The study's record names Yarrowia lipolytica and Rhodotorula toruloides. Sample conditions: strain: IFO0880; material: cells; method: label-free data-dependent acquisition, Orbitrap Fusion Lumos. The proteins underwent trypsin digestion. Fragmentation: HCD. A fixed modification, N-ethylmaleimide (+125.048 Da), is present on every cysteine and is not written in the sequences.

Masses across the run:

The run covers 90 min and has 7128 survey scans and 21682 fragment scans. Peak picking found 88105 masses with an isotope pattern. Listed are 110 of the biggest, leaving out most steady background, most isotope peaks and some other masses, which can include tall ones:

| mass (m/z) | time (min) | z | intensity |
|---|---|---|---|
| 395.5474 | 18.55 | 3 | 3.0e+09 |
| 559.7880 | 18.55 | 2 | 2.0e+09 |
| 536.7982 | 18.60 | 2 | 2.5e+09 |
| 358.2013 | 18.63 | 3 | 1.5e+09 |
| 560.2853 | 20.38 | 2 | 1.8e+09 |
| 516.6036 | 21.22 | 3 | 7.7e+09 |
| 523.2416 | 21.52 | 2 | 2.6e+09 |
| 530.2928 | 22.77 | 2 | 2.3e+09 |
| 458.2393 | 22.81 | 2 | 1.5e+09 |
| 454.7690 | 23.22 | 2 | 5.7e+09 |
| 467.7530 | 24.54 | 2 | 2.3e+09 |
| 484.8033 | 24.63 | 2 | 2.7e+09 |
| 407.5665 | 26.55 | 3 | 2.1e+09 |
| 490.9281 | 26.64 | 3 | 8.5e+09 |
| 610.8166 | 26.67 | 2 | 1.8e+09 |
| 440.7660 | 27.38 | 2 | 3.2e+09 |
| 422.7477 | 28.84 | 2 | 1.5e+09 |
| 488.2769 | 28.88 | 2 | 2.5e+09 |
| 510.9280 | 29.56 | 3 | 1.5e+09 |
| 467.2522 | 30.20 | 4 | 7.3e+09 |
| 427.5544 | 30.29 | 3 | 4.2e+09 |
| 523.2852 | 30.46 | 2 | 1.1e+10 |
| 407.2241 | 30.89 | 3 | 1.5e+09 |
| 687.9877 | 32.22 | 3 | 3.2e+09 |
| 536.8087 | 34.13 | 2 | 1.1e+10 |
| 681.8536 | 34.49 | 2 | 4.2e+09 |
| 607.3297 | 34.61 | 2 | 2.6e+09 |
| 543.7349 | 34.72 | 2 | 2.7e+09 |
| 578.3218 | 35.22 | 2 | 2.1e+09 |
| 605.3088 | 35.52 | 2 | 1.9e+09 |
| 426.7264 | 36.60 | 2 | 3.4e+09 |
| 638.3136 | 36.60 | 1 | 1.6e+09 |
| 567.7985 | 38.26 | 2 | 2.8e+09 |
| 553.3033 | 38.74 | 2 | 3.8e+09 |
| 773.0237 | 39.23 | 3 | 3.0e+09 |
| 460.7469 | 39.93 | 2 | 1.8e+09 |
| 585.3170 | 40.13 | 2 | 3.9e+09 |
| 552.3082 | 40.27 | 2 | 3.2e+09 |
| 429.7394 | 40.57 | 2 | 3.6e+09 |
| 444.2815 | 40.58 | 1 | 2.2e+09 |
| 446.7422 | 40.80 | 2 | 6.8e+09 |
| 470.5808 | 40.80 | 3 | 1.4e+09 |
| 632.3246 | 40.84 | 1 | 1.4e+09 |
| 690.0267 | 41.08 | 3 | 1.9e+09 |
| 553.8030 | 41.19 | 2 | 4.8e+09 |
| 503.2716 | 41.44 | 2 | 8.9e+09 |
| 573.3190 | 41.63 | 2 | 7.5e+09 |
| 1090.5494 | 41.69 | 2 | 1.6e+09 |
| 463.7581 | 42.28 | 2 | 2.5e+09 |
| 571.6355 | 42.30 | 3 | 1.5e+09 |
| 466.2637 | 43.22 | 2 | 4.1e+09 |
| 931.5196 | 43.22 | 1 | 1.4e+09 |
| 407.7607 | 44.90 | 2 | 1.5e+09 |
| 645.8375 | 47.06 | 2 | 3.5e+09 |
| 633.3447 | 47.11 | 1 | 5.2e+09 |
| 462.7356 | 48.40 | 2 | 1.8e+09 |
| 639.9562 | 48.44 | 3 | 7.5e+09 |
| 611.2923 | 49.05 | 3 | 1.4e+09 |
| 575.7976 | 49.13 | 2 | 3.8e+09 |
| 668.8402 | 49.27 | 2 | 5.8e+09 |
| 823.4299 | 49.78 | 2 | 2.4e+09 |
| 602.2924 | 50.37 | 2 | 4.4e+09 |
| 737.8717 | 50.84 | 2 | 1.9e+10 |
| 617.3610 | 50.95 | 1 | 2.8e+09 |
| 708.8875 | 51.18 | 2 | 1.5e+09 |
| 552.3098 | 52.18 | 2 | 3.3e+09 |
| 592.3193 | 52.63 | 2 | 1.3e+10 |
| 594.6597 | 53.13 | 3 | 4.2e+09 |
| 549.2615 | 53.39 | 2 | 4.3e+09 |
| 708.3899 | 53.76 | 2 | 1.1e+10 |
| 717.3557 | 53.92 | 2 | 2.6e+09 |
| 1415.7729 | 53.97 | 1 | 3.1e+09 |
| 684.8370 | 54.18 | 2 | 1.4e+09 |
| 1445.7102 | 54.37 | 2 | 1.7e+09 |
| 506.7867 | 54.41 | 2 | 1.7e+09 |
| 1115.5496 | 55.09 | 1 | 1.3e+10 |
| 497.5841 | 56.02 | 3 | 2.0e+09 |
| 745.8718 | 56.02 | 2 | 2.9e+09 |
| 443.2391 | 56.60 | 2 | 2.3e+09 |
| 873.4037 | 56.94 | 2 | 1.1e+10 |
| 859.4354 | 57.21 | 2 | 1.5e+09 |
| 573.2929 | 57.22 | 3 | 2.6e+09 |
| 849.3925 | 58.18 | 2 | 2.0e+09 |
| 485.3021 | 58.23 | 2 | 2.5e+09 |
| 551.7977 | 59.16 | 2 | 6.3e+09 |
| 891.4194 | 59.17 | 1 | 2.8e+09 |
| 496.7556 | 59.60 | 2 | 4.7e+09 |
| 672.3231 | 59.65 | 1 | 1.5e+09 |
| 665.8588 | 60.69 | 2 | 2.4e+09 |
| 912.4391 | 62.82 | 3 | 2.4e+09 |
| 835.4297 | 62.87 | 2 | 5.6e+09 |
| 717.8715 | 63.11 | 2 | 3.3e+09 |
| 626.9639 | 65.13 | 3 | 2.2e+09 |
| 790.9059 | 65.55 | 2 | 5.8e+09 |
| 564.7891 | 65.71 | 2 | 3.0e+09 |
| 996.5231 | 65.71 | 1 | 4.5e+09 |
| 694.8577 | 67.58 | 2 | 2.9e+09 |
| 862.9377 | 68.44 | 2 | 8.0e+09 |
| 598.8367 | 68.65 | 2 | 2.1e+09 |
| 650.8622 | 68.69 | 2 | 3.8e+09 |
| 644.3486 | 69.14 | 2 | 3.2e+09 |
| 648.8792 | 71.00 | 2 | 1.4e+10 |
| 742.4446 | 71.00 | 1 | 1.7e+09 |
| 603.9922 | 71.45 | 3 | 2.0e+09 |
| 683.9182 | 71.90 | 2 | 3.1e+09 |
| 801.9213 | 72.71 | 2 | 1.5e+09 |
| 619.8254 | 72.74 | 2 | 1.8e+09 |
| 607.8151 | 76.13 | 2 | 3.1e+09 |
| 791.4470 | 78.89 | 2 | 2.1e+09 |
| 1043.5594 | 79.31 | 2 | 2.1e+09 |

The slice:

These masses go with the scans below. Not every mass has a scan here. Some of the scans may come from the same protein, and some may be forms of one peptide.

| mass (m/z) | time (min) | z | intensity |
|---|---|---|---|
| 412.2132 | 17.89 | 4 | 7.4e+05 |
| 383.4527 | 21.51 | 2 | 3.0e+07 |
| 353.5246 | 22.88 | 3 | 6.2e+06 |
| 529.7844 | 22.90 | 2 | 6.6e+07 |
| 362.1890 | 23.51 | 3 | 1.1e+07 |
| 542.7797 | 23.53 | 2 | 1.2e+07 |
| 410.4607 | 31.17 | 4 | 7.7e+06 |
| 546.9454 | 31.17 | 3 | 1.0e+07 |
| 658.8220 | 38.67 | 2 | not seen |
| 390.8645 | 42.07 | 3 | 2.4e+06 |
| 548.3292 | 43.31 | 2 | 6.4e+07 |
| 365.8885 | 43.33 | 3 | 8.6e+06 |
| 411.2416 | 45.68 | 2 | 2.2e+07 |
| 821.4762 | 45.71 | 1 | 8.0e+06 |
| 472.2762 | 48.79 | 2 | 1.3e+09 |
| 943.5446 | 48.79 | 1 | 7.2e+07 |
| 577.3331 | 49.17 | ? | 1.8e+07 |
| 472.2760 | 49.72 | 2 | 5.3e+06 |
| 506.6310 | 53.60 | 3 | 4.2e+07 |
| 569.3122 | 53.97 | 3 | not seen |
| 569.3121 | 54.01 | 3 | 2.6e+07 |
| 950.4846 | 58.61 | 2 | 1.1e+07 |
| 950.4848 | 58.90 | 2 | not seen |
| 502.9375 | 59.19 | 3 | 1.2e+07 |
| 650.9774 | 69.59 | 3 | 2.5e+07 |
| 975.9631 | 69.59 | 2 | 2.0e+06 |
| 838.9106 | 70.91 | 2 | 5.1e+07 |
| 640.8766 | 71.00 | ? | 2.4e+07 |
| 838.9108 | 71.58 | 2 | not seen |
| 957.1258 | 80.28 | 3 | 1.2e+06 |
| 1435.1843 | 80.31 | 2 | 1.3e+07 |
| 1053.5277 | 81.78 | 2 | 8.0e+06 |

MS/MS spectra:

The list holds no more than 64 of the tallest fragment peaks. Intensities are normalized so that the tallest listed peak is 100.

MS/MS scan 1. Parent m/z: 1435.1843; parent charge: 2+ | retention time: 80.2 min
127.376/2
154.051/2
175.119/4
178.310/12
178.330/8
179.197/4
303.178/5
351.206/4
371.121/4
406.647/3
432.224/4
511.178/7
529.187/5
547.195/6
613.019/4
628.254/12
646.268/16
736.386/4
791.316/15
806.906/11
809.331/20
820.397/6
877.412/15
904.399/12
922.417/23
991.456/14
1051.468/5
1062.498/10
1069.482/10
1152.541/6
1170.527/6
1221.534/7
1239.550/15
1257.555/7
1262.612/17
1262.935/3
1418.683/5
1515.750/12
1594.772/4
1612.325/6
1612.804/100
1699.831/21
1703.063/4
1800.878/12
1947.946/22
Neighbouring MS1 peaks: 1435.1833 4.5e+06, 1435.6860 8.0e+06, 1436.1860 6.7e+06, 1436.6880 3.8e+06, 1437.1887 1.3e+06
Peak annotations: 175.119 (y1); 303.178 (y2); 371.121 (b4-18); 432.224 (y3); 529.187 (b6-18); 547.195 (b6); 628.254 (b7-18); 646.268 (b7); 791.316 (b8-18); 806.906 (y15^2); 809.331 (b8); 820.397 (y6); 877.412 (y7); 904.399 (b9-18); 922.417 (b9); 991.456 (y8); 1051.468 (b10-18); 1062.498 (y9); 1069.482 (b10); 1170.527 (b11); 1239.550 (b12-18); 1257.555 (b12); 1262.612 (y11); 1418.683 (y13); 1515.750 (y14); 1594.772 (y15-18); 1612.804 (y15); 1699.831 (y16); 1800.878 (y17); 1947.946 (y18)
What it could be:
* EGDSSAVYIFTSPPGVSLANGPQYEQR, secure

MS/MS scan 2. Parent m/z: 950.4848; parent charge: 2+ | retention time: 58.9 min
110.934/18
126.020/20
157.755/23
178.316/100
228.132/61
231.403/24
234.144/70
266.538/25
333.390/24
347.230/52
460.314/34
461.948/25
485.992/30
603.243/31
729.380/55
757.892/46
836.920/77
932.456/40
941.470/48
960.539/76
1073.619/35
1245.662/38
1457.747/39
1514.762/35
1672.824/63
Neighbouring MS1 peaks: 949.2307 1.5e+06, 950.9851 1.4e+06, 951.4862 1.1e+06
Peak annotations: 228.132 (b2); 234.144 (y2); 347.230 (y3); 460.314 (y4); 729.380 (y14^2); 757.892 (y15^2); 836.920 (y17^2); 941.470 (precursor-18^2); 960.539 (y9); 1073.619 (y10); 1245.662 (y12); 1457.747 (y14); 1514.762 (y15); 1672.824 (y17)
What it could be:
* VQTGGPDGDLGSNEILLSK, secure

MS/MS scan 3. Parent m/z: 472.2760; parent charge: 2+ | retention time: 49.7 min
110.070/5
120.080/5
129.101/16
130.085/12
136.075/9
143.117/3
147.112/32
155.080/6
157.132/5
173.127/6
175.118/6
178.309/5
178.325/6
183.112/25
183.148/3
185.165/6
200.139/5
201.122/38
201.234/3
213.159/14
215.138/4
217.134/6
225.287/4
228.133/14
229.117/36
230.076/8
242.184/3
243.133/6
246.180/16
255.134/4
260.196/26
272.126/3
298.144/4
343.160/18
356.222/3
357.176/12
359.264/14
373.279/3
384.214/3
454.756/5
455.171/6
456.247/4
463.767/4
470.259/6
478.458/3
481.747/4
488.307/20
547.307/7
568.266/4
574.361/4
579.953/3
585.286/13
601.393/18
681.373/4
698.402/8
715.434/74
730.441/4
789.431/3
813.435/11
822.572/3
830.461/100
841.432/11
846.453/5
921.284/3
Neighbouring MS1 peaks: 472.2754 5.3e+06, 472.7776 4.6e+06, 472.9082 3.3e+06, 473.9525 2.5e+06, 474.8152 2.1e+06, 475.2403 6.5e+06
Peak annotations: 129.101 (y1-18); 130.085 (y1-17); 147.112 (y1); 185.165 (int IV-28); 200.139 (int NL-28); 201.122 (a2); 213.159 (int IV); 215.138 (int LE-28); 228.133 (int NL); 229.117 (b2); 230.076 (int DN); 243.133 (int LE); 246.180 (y2); 343.160 (b3); 357.176 (int NLE); 359.264 (y3); 456.247 (b4); 463.767 (precursor-17^2); 470.259 (int NLEI); 488.307 (y4); 568.266 (b5-17); 585.286 (b5); 601.393 (y5); 698.402 (y6-17); 715.434 (y6); 813.435 (y7-17); 830.461 (y7)
What it could be:
* LDNLEIVK, secure

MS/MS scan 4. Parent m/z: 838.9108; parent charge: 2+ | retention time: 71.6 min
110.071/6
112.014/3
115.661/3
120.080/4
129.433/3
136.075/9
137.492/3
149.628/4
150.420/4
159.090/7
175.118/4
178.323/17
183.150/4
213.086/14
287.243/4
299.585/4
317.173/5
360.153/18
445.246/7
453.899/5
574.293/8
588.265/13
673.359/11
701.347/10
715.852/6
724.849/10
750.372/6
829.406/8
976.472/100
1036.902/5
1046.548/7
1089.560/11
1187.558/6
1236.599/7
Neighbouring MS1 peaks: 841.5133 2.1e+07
Peak annotations: 120.080 (imm. F); 136.075 (imm. Y); 175.118 (y1); 213.086 (int DP); 360.153 (int PDF); 588.265 (b5); 701.347 (b6); 715.852 (y12-18^2); 724.849 (y12^2); 750.372 (y6); 976.472 (y8); 1089.560 (y9); 1236.599 (y10)
What it could be:
* LDPDFLPESEYPVR, probable

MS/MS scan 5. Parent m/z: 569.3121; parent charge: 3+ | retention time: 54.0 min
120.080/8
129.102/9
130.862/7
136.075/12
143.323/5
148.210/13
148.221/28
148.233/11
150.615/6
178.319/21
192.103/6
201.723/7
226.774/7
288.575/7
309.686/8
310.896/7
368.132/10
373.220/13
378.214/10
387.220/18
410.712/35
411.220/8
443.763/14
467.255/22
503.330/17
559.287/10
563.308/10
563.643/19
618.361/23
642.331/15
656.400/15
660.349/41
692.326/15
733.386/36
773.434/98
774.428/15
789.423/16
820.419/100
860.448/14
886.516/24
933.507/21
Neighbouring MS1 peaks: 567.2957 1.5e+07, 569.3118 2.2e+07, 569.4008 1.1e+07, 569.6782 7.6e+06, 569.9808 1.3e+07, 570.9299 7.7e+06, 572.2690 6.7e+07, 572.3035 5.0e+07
Peak annotations: 120.080 (imm. F); 129.102 (y1-18); 309.686 (y5^2); 373.220 (y3-17); 378.214 (b7-18^2); 387.220 (b7^2); 410.712 (y7^2); 443.763 (b8^2); 467.255 (y8^2); 503.330 (y4); 563.308 (precursor-18^3); 563.643 (precursor-17^3); 618.361 (y5); 642.331 (b6-18); 660.349 (b6); 733.386 (y6); 773.434 (b7); 774.428 (y13^2); 820.419 (y7); 886.516 (b8); 933.507 (y8)
What it could be:
* TGRPFTLLSDDLSRK, secure

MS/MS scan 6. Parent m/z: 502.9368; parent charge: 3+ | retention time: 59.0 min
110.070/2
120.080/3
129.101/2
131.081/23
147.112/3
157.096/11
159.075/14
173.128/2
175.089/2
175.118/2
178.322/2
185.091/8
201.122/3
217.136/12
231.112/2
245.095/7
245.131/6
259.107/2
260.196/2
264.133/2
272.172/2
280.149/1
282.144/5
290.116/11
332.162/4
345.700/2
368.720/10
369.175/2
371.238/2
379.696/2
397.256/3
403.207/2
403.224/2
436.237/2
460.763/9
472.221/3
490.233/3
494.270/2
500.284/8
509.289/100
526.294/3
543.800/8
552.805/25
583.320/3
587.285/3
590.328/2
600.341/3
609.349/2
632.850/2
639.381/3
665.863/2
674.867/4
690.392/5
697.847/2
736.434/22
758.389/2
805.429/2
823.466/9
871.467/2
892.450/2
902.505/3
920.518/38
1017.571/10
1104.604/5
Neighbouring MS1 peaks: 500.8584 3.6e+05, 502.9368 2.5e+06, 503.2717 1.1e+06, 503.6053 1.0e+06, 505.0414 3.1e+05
Peak annotations: 110.070 (imm. H); 129.101 (y1-18); 131.081 (a2); 147.112 (y1); 157.096 (int SP-28); 159.075 (b2); 173.128 (int LS-28); 185.091 (int SP); 201.122 (int LS); 217.136 (int ML-28); 245.131 (int ML); 260.196 (y2); 264.133 (int SPP-18); 282.144 (int SPP); 290.116 (b3); 332.162 (int MLS); 368.720 (y6^2); 369.175 (int SPPS); 397.256 (y3); 460.763 (y8^2); 472.221 (b5-18); 490.233 (b5); 500.284 (y9-18^2); 509.289 (y9^2); 526.294 (y4); 543.800 (y10-18^2); 552.805 (y10^2); 587.285 (b6); 590.328 (int PLEHL); 600.341 (y11-18^2); 609.349 (y11^2); 639.381 (y5); 665.863 (y12-18^2); 674.867 (y12^2); 736.434 (y6); 823.466 (y7); 902.505 (y8-18); 920.518 (y8); 1017.571 (y9); 1104.604 (y10)
What it could be:
* SAMLSPPSPLEHLK, secure

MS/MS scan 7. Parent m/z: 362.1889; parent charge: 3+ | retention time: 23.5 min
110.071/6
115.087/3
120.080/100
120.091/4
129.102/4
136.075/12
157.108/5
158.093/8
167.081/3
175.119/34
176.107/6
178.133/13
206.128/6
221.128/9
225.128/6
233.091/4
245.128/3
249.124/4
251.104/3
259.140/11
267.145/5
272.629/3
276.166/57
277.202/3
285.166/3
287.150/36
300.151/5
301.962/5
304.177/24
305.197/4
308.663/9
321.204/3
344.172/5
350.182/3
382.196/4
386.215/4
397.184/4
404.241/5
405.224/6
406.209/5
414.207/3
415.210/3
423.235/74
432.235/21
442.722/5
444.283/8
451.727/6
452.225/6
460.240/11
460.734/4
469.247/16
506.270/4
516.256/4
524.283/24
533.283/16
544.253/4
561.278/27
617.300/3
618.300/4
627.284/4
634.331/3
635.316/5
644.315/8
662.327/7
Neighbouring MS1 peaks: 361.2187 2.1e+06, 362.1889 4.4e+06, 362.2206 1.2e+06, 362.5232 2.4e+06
Peak annotations: 120.080 (imm. F); 157.108 (y1-18); 158.093 (y1-17); 175.119 (y1); 221.128 (int TF-28); 249.124 (int TF); 259.140 (y2-17); 272.629 (b4-17^2); 276.166 (y2); 285.166 (int RQ); 287.150 (b2-17); 304.177 (b2); 404.241 (a3); 405.224 (y3-18); 406.209 (y3-17); 414.207 (int RQE); 415.210 (b3-17); 423.235 (y3); 432.235 (b3); 460.240 (y7-18^2); 460.734 (y7-17^2); 469.247 (y7^2); 506.270 (y4-18); 524.283 (y4); 533.283 (a4); 544.253 (b4-17); 561.278 (b4); 634.331 (a5); 635.316 (y5-18); 644.315 (b5-18); 662.327 (b5)
What it could be:
* FRQETFTR, secure

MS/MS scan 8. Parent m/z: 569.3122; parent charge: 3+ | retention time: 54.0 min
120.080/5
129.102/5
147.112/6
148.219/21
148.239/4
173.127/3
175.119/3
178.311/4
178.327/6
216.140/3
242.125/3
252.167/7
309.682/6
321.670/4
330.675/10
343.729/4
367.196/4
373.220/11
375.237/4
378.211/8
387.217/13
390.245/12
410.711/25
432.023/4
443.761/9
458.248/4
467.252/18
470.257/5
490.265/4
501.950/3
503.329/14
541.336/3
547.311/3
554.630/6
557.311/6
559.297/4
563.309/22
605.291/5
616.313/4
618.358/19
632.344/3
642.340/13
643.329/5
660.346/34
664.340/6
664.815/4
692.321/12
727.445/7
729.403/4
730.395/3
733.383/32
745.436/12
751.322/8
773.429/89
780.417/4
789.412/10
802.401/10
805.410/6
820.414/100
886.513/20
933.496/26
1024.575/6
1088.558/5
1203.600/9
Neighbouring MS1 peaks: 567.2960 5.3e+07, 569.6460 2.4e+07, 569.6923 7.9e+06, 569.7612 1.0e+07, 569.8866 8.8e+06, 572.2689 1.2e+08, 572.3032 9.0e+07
The same precursor as scan 5 and at about the same time. Recurring here: that scan's y4, y5, y5^2, y6, y7, y7^2, y8 and y8^2.
Peak annotations: 120.080 (imm. F); 129.102 (y1-18); 147.112 (y1); 252.167 (y4^2); 309.682 (y5^2); 321.670 (b6-18^2); 330.675 (b6^2); 367.196 (y6^2); 373.220 (y3-17); 378.211 (b7-18^2); 387.217 (b7^2); 390.245 (y3); 410.711 (y7^2); 443.761 (b8^2); 458.248 (y8-18^2); 467.252 (y8^2); 503.329 (y4); 559.297 (b5); 563.309 (precursor-18^3); 618.358 (y5); 642.340 (b6-18); 660.346 (b6); 733.383 (y6); 745.436 (a7); 773.429 (b7); 780.417 (b14^2); 802.401 (y7-18); 820.414 (y7); 886.513 (b8); 933.496 (y8); 1203.600 (b11)
What it could be:
* TGRPFTLLSDDLSRK, secure

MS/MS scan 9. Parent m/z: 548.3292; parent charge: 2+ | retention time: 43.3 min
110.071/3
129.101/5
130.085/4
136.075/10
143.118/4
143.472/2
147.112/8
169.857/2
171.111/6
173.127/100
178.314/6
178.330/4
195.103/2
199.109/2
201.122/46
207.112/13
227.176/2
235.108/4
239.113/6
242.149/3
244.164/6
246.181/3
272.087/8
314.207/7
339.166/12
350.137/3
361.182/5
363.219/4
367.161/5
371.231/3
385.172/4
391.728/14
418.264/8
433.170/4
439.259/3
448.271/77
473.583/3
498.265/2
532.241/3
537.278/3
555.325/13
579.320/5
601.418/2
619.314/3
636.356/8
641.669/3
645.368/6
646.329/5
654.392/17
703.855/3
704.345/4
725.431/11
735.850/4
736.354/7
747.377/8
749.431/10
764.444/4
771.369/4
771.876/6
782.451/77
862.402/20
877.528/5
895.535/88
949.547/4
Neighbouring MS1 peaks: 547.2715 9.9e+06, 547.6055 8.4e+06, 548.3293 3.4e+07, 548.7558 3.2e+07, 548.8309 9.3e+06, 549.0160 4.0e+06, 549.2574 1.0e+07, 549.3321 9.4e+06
Peak annotations: 110.071 (imm. H); 129.101 (y1-18); 130.085 (y1-17); 143.118 (int LG-28); 147.112 (y1); 171.111 (int LG); 173.127 (a2); 201.122 (b2); 227.176 (int IL); 239.113 (int HT); 242.149 (int LGA); 246.181 (y2); 314.207 (b3); 363.219 (y7^2); 371.231 (b4); 391.728 (y8^2); 418.264 (y4); 448.271 (y9^2); 555.325 (y5); 654.392 (y6); 725.431 (y7); 764.444 (y8-18); 782.451 (y8); 877.528 (y9-18); 895.535 (y9); 949.547 (b10)
What it could be:
* SILGAVHTAVK, secure

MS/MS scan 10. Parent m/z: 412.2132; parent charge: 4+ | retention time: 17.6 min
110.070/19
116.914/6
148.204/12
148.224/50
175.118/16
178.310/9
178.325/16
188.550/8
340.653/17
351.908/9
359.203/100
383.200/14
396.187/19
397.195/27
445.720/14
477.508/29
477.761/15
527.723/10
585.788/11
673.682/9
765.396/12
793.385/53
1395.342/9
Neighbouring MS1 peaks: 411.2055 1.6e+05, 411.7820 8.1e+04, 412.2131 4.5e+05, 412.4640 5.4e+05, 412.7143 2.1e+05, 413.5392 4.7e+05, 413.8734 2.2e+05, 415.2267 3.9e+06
Peak annotations: 110.070 (imm. H); 175.118 (y1); 340.653 (b6^2); 359.203 (y3); 396.187 (int PPSN); 397.195 (b7^2); 445.720 (b8^2); 793.385 (b7)
What it could be:
* HGPHHNIPPSNVPSR, probable

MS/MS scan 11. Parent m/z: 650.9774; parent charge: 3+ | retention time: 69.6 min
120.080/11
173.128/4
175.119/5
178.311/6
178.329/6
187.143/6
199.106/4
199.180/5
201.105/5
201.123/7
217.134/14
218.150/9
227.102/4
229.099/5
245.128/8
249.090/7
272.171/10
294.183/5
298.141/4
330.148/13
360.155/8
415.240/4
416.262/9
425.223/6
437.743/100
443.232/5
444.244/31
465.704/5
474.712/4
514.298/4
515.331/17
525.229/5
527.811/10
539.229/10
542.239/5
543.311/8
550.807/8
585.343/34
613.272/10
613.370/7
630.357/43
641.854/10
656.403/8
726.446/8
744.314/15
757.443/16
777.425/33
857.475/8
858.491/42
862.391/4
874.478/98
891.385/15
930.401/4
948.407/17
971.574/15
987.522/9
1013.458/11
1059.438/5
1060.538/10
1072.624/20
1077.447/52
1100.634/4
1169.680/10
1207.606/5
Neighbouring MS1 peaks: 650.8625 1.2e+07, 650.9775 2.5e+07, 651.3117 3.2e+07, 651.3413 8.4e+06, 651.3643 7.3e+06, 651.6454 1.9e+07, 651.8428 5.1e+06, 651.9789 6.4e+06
Peak annotations: 120.080 (imm. F); 175.119 (y1); 199.106 (int EP-28); 217.134 (int PF-28); 227.102 (int EP); 245.128 (int PF); 249.090 (b2); 330.148 (b3-18); 360.155 (int PFD); 416.262 (y3); 437.743 (y7^2); 465.704 (b9-18^2); 474.712 (b9^2); 515.331 (y4); 539.229 (b10^2); 542.239 (b5); 613.272 (b6); 630.357 (y5); 744.314 (b7); 777.425 (y6); 874.478 (y7); 891.385 (b8); 930.401 (b9-18); 948.407 (b9); 1059.438 (b10-18); 1060.538 (y9); 1077.447 (b10); 1207.606 (y10)
What it could be:
* TM(ox)VGHAMFGEPFDVQLR, secure
Apparently also in the isolation window: MPTITTLVPEAK/2 at m/z 650.86, with 218.150 (y2); 229.099 (b2); 443.232 (b4); 444.244 (y4); 543.311 (y5); 757.443 (y7); 857.475 (b8); 858.491 (y8); 971.574 (y9); 1072.624 (y10); 1169.680 (y11)

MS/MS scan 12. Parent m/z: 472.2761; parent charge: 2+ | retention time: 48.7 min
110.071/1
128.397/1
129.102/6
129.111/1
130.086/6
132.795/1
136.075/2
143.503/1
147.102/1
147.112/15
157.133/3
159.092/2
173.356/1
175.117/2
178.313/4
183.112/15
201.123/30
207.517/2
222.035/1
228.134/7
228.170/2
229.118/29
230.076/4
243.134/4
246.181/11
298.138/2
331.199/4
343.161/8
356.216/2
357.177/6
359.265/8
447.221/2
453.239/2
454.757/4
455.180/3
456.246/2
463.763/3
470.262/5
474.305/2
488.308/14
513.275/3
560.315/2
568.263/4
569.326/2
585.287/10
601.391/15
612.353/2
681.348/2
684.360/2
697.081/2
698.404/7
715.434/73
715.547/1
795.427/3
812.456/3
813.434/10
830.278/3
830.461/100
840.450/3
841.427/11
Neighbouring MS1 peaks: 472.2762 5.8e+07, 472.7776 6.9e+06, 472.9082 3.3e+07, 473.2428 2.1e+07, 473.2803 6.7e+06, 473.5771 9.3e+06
Same precursor as scan 3. The peaks in common include that scan's b5, y1, y2, y3, y4, y5, y6 and y7.
Peak annotations: 129.102 (y1-18); 130.086 (y1-17); 147.112 (y1); 201.123 (a2); 228.134 (int NL); 228.170 (y2-18); 229.118 (b2); 230.076 (int DN); 243.134 (int LE); 246.181 (y2); 343.161 (b3); 356.216 (int LEI); 357.177 (int NLE); 359.265 (y3); 456.246 (b4); 463.763 (precursor-17^2); 470.262 (int NLEI); 488.308 (y4); 568.263 (b5-17); 585.287 (b5); 601.391 (y5); 681.348 (b6-17); 698.404 (y6-17); 715.434 (y6); 812.456 (y7-18); 813.434 (y7-17); 830.461 (y7)
What it could be:
* LDNLEIVK, secure

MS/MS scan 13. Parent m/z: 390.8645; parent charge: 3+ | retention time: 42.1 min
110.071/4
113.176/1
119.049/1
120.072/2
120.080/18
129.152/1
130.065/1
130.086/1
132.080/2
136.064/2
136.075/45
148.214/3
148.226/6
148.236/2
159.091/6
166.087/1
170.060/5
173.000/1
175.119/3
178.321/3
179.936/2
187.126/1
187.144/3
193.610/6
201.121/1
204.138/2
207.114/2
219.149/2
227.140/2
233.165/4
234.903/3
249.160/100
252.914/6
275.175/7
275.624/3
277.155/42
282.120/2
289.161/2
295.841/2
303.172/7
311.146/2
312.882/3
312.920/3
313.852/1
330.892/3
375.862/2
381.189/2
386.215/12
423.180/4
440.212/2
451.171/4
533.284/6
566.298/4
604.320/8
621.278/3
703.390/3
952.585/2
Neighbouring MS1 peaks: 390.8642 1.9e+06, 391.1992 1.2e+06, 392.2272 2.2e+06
Peak annotations: 110.071 (imm. H); 120.080 (imm. F); 159.091 (imm. W); 175.119 (y1); 193.610 (y4^2); 289.161 (y3); 386.215 (y4); 533.284 (y5); 604.320 (y6); 703.390 (y7)
What it could be:
* WSGHVAFPGGR, secure

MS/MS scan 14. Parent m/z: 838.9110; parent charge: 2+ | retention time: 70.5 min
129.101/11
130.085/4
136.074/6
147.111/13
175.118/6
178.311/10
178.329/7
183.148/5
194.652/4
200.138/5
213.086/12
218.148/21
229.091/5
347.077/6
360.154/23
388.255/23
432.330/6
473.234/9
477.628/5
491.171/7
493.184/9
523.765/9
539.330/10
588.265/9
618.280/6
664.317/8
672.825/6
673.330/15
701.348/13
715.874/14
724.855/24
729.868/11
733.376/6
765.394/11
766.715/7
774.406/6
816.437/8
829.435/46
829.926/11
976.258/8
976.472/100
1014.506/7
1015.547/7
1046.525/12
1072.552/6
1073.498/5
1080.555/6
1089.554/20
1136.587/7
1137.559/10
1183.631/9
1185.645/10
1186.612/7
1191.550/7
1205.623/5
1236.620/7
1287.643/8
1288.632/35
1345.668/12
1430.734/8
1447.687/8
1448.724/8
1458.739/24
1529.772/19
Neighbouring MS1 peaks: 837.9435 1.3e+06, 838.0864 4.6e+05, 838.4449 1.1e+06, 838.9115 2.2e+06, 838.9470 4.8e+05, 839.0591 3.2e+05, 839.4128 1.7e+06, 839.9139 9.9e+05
The same precursor as scan 4. Recurring here: that scan's b5, b6, y1, y8, y9, y10 and y12^2.
Peak annotations: 136.074 (imm. Y); 175.118 (y1); 360.154 (int PDF); 588.265 (b5); 701.348 (b6); 724.855 (y12^2); 976.472 (y8); 1089.554 (y9); 1236.620 (y10)
What it could be:
* LDPDFLPESEYPVR, probable

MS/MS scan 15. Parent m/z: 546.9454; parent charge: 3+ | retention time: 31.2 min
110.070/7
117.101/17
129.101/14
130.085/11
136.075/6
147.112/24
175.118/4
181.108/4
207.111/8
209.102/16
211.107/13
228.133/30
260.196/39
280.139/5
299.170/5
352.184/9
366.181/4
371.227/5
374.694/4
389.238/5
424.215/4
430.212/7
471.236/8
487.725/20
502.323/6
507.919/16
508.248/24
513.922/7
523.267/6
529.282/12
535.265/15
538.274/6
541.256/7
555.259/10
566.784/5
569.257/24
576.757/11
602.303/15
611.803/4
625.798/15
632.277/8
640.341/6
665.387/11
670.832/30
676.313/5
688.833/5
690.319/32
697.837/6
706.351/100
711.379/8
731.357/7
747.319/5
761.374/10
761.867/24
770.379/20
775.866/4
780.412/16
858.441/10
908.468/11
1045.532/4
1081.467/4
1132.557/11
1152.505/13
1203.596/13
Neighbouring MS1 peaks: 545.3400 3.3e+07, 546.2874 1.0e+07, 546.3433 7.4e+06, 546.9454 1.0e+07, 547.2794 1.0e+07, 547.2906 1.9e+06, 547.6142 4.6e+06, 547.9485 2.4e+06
Peak annotations: 110.070 (imm. H); 129.101 (y1-18); 130.085 (y1-17); 136.075 (imm. Y); 147.112 (y1); 181.108 (int AH-28); 209.102 (int AH); 211.107 (b2-17); 228.133 (b2); 260.196 (y2); 280.139 (int AHA); 299.170 (b3); 366.181 (b7^2); 371.227 (y3-18); 389.238 (y3); 430.212 (b8^2); 471.236 (y12^3); 487.725 (b9^2); 502.323 (y4); 513.922 (y13^3); 523.267 (y8^2); 566.784 (y9^2); 569.257 (b10^2); 602.303 (y10^2); 625.798 (b11^2); 665.387 (y5); 670.832 (y11^2); 690.319 (b12^2); 697.837 (y12-17^2); 706.351 (y12^2); 731.357 (b7); 761.374 (y13-18^2); 761.867 (y13-17^2); 770.379 (y13^2); 780.412 (y6); 908.468 (y7); 1045.532 (y8); 1132.557 (y9); 1203.596 (y10)
What it could be:
* VQAHASHQDYLEIK, secure

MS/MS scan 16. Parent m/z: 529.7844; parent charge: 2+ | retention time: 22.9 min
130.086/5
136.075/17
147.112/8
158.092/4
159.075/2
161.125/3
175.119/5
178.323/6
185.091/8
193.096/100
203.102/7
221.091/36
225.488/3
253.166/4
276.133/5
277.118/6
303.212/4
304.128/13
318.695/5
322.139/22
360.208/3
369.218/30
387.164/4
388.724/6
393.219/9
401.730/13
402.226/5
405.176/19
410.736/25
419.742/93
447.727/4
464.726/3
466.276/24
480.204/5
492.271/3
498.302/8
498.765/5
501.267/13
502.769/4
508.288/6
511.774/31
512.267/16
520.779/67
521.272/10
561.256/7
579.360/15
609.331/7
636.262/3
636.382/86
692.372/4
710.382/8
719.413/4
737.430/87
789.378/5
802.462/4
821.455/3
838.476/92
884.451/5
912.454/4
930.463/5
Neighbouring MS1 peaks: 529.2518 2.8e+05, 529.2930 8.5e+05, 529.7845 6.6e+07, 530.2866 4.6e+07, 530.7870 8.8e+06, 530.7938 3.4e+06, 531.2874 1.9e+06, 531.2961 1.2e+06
Peak annotations: 130.086 (y1-17); 136.075 (imm. Y); 147.112 (y1); 159.075 (int TG); 185.091 (int TT-18); 193.096 (a2); 203.102 (int TT); 221.091 (b2); 303.212 (y2); 304.128 (b3-18); 318.695 (y5^2); 322.139 (b3); 360.208 (y6-18^2); 369.218 (y6^2); 405.176 (b4-18); 410.736 (y7-18^2); 419.742 (y7^2); 447.727 (b8-18^2); 466.276 (y3); 480.204 (b5); 492.271 (y8-18^2); 501.267 (y8^2); 520.779 (precursor-18^2); 521.272 (precursor-17^2); 579.360 (y4); 636.382 (y5); 719.413 (y6-18); 737.430 (y6); 821.455 (y7-17); 838.476 (y7); 912.454 (b8)
What it could be:
* GYTTGIYRK, secure

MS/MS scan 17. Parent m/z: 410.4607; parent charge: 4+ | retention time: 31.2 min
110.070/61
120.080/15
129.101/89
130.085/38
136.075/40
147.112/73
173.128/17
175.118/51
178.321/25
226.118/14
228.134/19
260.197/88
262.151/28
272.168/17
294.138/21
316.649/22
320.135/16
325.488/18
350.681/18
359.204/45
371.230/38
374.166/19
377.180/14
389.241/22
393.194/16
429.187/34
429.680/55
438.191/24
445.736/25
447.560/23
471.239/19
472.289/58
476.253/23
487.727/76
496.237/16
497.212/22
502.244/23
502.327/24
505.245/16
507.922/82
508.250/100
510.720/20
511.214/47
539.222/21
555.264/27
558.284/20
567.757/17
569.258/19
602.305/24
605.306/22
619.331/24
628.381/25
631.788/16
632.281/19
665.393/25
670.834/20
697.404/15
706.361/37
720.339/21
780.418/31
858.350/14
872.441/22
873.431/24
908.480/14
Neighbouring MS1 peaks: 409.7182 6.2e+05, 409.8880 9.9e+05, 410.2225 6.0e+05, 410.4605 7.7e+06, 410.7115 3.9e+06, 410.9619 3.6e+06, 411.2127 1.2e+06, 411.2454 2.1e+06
The same neutral mass as scan 15, in a different charge state and at about the same time. Shared peaks include that scan's y4, y5, y6, y7, y10^2, y11^2, y12^2 and y12^3.
Peak annotations: 110.070 (imm. H); 129.101 (y1-18); 130.085 (y1-17); 136.075 (imm. Y); 147.112 (y1); 228.134 (b2); 260.197 (y2); 325.488 (b9^3); 371.230 (y3-18); 389.241 (y3); 445.736 (y7-18^2); 447.560 (y11^3); 471.239 (y12^3); 487.727 (b9^2); 502.327 (y4); 569.258 (b10^2); 602.305 (y10^2); 665.393 (y5); 670.834 (y11^2); 706.361 (y12^2); 780.418 (y6); 908.480 (y7)
What it could be:
* VQAHASHQDYLEIK, secure

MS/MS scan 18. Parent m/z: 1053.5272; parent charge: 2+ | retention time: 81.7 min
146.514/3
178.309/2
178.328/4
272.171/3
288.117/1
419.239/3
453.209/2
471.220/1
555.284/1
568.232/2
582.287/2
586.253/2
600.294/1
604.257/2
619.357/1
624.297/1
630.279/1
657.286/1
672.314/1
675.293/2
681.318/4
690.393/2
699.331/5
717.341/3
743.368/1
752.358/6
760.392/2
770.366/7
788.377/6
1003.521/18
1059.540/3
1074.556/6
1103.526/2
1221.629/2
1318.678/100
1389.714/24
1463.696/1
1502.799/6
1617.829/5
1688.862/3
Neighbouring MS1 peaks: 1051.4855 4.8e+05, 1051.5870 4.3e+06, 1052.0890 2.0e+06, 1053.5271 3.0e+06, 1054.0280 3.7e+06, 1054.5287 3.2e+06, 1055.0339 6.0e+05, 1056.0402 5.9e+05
Peak annotations: 272.171 (y2); 288.117 (int TAD); 419.239 (y3); 471.220 (b6-18); 604.257 (b7); 619.357 (y5); 690.393 (y6); 699.331 (b8-18); 717.341 (b8); 770.366 (b9-18); 788.377 (b9); 1003.521 (y9); 1074.556 (y10); 1103.526 (b12); 1221.629 (y11); 1318.678 (y12); 1389.714 (y13); 1502.799 (y14); 1617.829 (y15); 1688.862 (y16)
What it could be:
* GASTTADLAPFAPSEASIFPR, secure

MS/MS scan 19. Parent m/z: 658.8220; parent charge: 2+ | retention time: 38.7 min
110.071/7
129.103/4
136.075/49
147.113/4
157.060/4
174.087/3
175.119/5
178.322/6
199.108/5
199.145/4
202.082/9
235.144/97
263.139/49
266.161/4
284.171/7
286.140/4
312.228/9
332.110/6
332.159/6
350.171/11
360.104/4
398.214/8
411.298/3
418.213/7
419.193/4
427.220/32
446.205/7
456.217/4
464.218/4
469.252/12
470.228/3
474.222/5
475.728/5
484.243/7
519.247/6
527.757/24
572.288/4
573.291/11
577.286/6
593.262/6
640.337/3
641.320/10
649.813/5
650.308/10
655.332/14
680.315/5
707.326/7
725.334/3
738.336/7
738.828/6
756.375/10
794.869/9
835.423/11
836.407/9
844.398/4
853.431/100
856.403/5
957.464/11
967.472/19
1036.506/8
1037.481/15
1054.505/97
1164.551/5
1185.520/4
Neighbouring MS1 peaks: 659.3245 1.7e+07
Peak annotations: no assignments
What it could be: unassigned

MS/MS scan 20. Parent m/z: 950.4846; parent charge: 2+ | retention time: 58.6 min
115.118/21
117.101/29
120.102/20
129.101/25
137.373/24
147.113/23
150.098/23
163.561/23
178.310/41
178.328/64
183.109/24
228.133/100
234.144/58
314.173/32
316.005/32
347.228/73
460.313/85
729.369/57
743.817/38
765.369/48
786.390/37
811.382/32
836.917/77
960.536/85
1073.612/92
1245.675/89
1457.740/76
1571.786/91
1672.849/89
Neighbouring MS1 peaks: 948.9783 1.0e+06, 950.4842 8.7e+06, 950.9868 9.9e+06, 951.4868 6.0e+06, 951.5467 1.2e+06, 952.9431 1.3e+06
Same precursor as scan 2 and at about the same time. Shared peaks include that scan's y4, y9, y10, y12, y14, y14^2, y17 and y17^2.
Peak annotations: 129.101 (y1-18); 147.113 (y1); 228.133 (b2); 234.144 (y2); 347.228 (y3); 460.313 (y4); 729.369 (y14^2); 786.390 (y16^2); 836.917 (y17^2); 960.536 (y9); 1073.612 (y10); 1245.675 (y12); 1457.740 (y14); 1571.786 (y16); 1672.849 (y17)
What it could be:
* VQTGGPDGDLGSNEILLSK, secure

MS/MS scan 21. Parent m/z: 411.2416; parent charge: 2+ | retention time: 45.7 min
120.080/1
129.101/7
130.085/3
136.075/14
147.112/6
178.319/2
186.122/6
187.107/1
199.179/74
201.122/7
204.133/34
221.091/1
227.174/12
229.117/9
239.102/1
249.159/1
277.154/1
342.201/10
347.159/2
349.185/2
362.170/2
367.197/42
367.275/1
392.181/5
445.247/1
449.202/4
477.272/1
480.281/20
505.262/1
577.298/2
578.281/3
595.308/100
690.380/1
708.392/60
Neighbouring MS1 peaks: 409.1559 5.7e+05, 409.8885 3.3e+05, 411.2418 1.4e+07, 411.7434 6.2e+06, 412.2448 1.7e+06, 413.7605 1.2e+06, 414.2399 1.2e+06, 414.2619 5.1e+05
Peak annotations: 129.101 (y1-18); 130.085 (y1-17); 136.075 (imm. Y); 147.112 (y1); 186.122 (y2-18); 187.107 (y2-17); 199.179 (a2); 201.122 (int ID-28); 204.133 (y2); 221.091 (int YG); 227.174 (b2); 229.117 (int ID); 249.159 (int LY-28); 277.154 (int LY); 342.201 (b3); 349.185 (y3-18); 367.197 (y3); 392.181 (int DLY); 449.202 (int DLYG); 480.281 (y4); 505.262 (int IDLY); 577.298 (y5-18); 578.281 (y5-17); 595.308 (y5); 690.380 (y6-18); 708.392 (y6)
What it could be:
* IIDLYGK, secure

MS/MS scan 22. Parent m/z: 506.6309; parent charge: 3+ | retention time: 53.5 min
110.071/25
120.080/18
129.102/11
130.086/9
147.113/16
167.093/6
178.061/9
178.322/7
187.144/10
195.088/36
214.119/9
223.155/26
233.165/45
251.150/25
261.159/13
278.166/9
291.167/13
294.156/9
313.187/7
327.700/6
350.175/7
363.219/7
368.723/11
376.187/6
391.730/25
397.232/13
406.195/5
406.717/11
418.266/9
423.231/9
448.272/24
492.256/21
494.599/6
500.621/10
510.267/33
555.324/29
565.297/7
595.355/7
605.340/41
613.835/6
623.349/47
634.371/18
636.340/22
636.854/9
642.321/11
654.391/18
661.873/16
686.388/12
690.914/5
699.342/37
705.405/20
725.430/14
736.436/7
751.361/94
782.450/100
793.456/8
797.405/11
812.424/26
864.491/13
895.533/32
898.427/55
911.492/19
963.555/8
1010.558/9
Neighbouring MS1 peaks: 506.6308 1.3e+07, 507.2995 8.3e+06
Compared with scan 9, the neutral mass is about 422.23 Da heavier. The peaks in common include that scan's y5, y6, y7, y7^2, y8, y8^2, y9 and y9^2. Shifted by that mass: that scan's b2 to 623.349 (b6 here), b3 to 736.436 (b7 here), b4 to 793.456 (b8 here).
Peak annotations: 110.071 (imm. H); 129.102 (y1-18); 130.086 (y1-17); 147.113 (y1); 223.155 (a2); 251.150 (b2); 278.166 (y5^2); 327.700 (y6^2); 363.219 (y7^2); 368.723 (b7^2); 391.730 (y8^2); 397.232 (b8^2); 418.266 (y4); 423.231 (b4); 448.272 (y9^2); 492.256 (b5-18); 500.621 (precursor-18^3); 510.267 (b5); 555.324 (y5); 595.355 (a6); 605.340 (b6-18); 623.349 (b6); 634.371 (y13^2); 636.854 (b13^2); 654.391 (y6); 686.388 (b14^2); 690.914 (y14^2); 725.430 (y7); 736.436 (b7); 782.450 (y8); 793.456 (b8); 864.491 (b9); 895.533 (y9); 963.555 (b10)
What it could be:
* HITASILGAVHTAVK, secure

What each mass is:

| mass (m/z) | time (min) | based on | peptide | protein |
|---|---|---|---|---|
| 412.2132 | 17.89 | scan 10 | HGPHHNIPPSNVPSR | S-methyl-5'-thioadenosine phosphorylase (A0A061BQ41) |
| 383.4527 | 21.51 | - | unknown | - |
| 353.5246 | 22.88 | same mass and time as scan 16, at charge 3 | GYTTGIYRK | NAD-specific glutamate dehydrogenase (A0A0K3CRL7) |
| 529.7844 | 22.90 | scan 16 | GYTTGIYRK | NAD-specific glutamate dehydrogenase (A0A0K3CRL7) |
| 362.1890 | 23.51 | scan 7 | FRQETFTR | NAD-specific glutamate dehydrogenase (A0A0K3CRL7) |
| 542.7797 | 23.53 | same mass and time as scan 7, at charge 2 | FRQETFTR | NAD-specific glutamate dehydrogenase (A0A0K3CRL7) |
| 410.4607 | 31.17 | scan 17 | VQAHASHQDYLEIK | NAD-specific glutamate dehydrogenase (A0A0K3CRL7) |
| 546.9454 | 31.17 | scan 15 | VQAHASHQDYLEIK | NAD-specific glutamate dehydrogenase (A0A0K3CRL7) |
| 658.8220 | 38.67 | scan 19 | unknown | - |
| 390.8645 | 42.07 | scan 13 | WSGHVAFPGGR | BY PROTMAP: gi|472583521|gb|EMS21154.1| NUDIX hydrolase domain containing protein [Rhodosporidium toruloides NP11] gi|647396883|emb|CDR39541.1| RHTO0S04e06216g1_1 [Rhodosporidium toruloides] (A0A0K3C6C4) |
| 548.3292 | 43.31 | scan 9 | SILGAVHTAVK | S-methyl-5'-thioadenosine phosphorylase (A0A061BQ41) |
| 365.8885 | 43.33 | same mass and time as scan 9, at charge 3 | SILGAVHTAVK | S-methyl-5'-thioadenosine phosphorylase (A0A061BQ41) |
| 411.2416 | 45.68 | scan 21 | IIDLYGK | NAD-specific glutamate dehydrogenase (A0A0K3CRL7) |
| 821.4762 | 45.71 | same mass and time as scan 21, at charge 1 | IIDLYGK | NAD-specific glutamate dehydrogenase (A0A0K3CRL7) |
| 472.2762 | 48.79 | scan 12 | LDNLEIVK | S-methyl-5'-thioadenosine phosphorylase (A0A061BQ41) |
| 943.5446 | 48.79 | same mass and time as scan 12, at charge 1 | LDNLEIVK | S-methyl-5'-thioadenosine phosphorylase (A0A061BQ41) |
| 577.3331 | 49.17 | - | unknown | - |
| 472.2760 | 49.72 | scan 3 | LDNLEIVK | S-methyl-5'-thioadenosine phosphorylase (A0A061BQ41) |
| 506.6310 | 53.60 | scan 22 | HITASILGAVHTAVK | S-methyl-5'-thioadenosine phosphorylase (A0A061BQ41) |
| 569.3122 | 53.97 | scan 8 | TGRPFTLLSDDLSRK | NAD-specific glutamate dehydrogenase (A0A0K3CRL7) |
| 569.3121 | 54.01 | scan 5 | TGRPFTLLSDDLSRK | NAD-specific glutamate dehydrogenase (A0A0K3CRL7) |
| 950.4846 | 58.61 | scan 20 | VQTGGPDGDLGSNEILLSK | NAD-specific glutamate dehydrogenase (A0A0K3CRL7) |
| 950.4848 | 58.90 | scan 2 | VQTGGPDGDLGSNEILLSK | NAD-specific glutamate dehydrogenase (A0A0K3CRL7) |
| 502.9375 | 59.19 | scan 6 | SAMLSPPSPLEHLK | NAD-specific glutamate dehydrogenase (A0A0K3CRL7) |
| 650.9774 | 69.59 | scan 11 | TM(ox)VGHAMFGEPFDVQLR | S-methyl-5'-thioadenosine phosphorylase (A0A061BQ41) |
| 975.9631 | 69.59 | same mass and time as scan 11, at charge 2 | TM(ox)VGHAMFGEPFDVQLR | S-methyl-5'-thioadenosine phosphorylase (A0A061BQ41) |
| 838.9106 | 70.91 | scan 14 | LDPDFLPESEYPVR | NAD-specific glutamate dehydrogenase (A0A0K3CRL7) |
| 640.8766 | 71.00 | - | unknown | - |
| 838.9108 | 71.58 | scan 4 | LDPDFLPESEYPVR | NAD-specific glutamate dehydrogenase (A0A0K3CRL7) |
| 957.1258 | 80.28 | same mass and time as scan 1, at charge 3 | EGDSSAVYIFTSPPGVSLANGPQYEQR | NAD-specific glutamate dehydrogenase (A0A0K3CRL7) |
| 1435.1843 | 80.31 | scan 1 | EGDSSAVYIFTSPPGVSLANGPQYEQR | NAD-specific glutamate dehydrogenase (A0A0K3CRL7) |
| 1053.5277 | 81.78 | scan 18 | GASTTADLAPFAPSEASIFPR | BY PROTMAP: gi|472583521|gb|EMS21154.1| NUDIX hydrolase domain containing protein [Rhodosporidium toruloides NP11] gi|647396883|emb|CDR39541.1| RHTO0S04e06216g1_1 [Rhodosporidium toruloides] (A0A0K3C6C4) |

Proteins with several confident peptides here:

- Scans 1, 2, 4, 5, 6, 7, 8, 14, 15, 16, 17, 20 and 21: 9 peptides of NAD-specific glutamate dehydrogenase (FGENESH: predicted gene_11.148, A0A0K3CRL7). These scans cover residues 3-16, 107-120, 124-150, 404-411, 509-522, 629-635, 695-703, 714-732 and 942-956 of its 1043 residues.
- Scans 3, 9, 10, 11, 12 and 22: 5 peptides of S-methyl-5'-thioadenosine phosphorylase (RHTO0S_23e02234g, A0A061BQ41). These scans cover residues 28-35, 70-84, 138-154 and 266-280 of its 354 residues.
- Scans 13 and 18: 2 peptides of BY PROTMAP: gi|472583521|gb|EMS21154.1| NUDIX hydrolase domain containing protein [Rhodosporidium toruloides NP11] gi|647396883|emb|CDR39541.1| RHTO0S04e06216g1_1 [Rhodosporidium toruloides] (FGENESH: predicted gene_1.259, A0A0K3C6C4). These scans cover residues 151-161 and 357-377 of its 474 residues.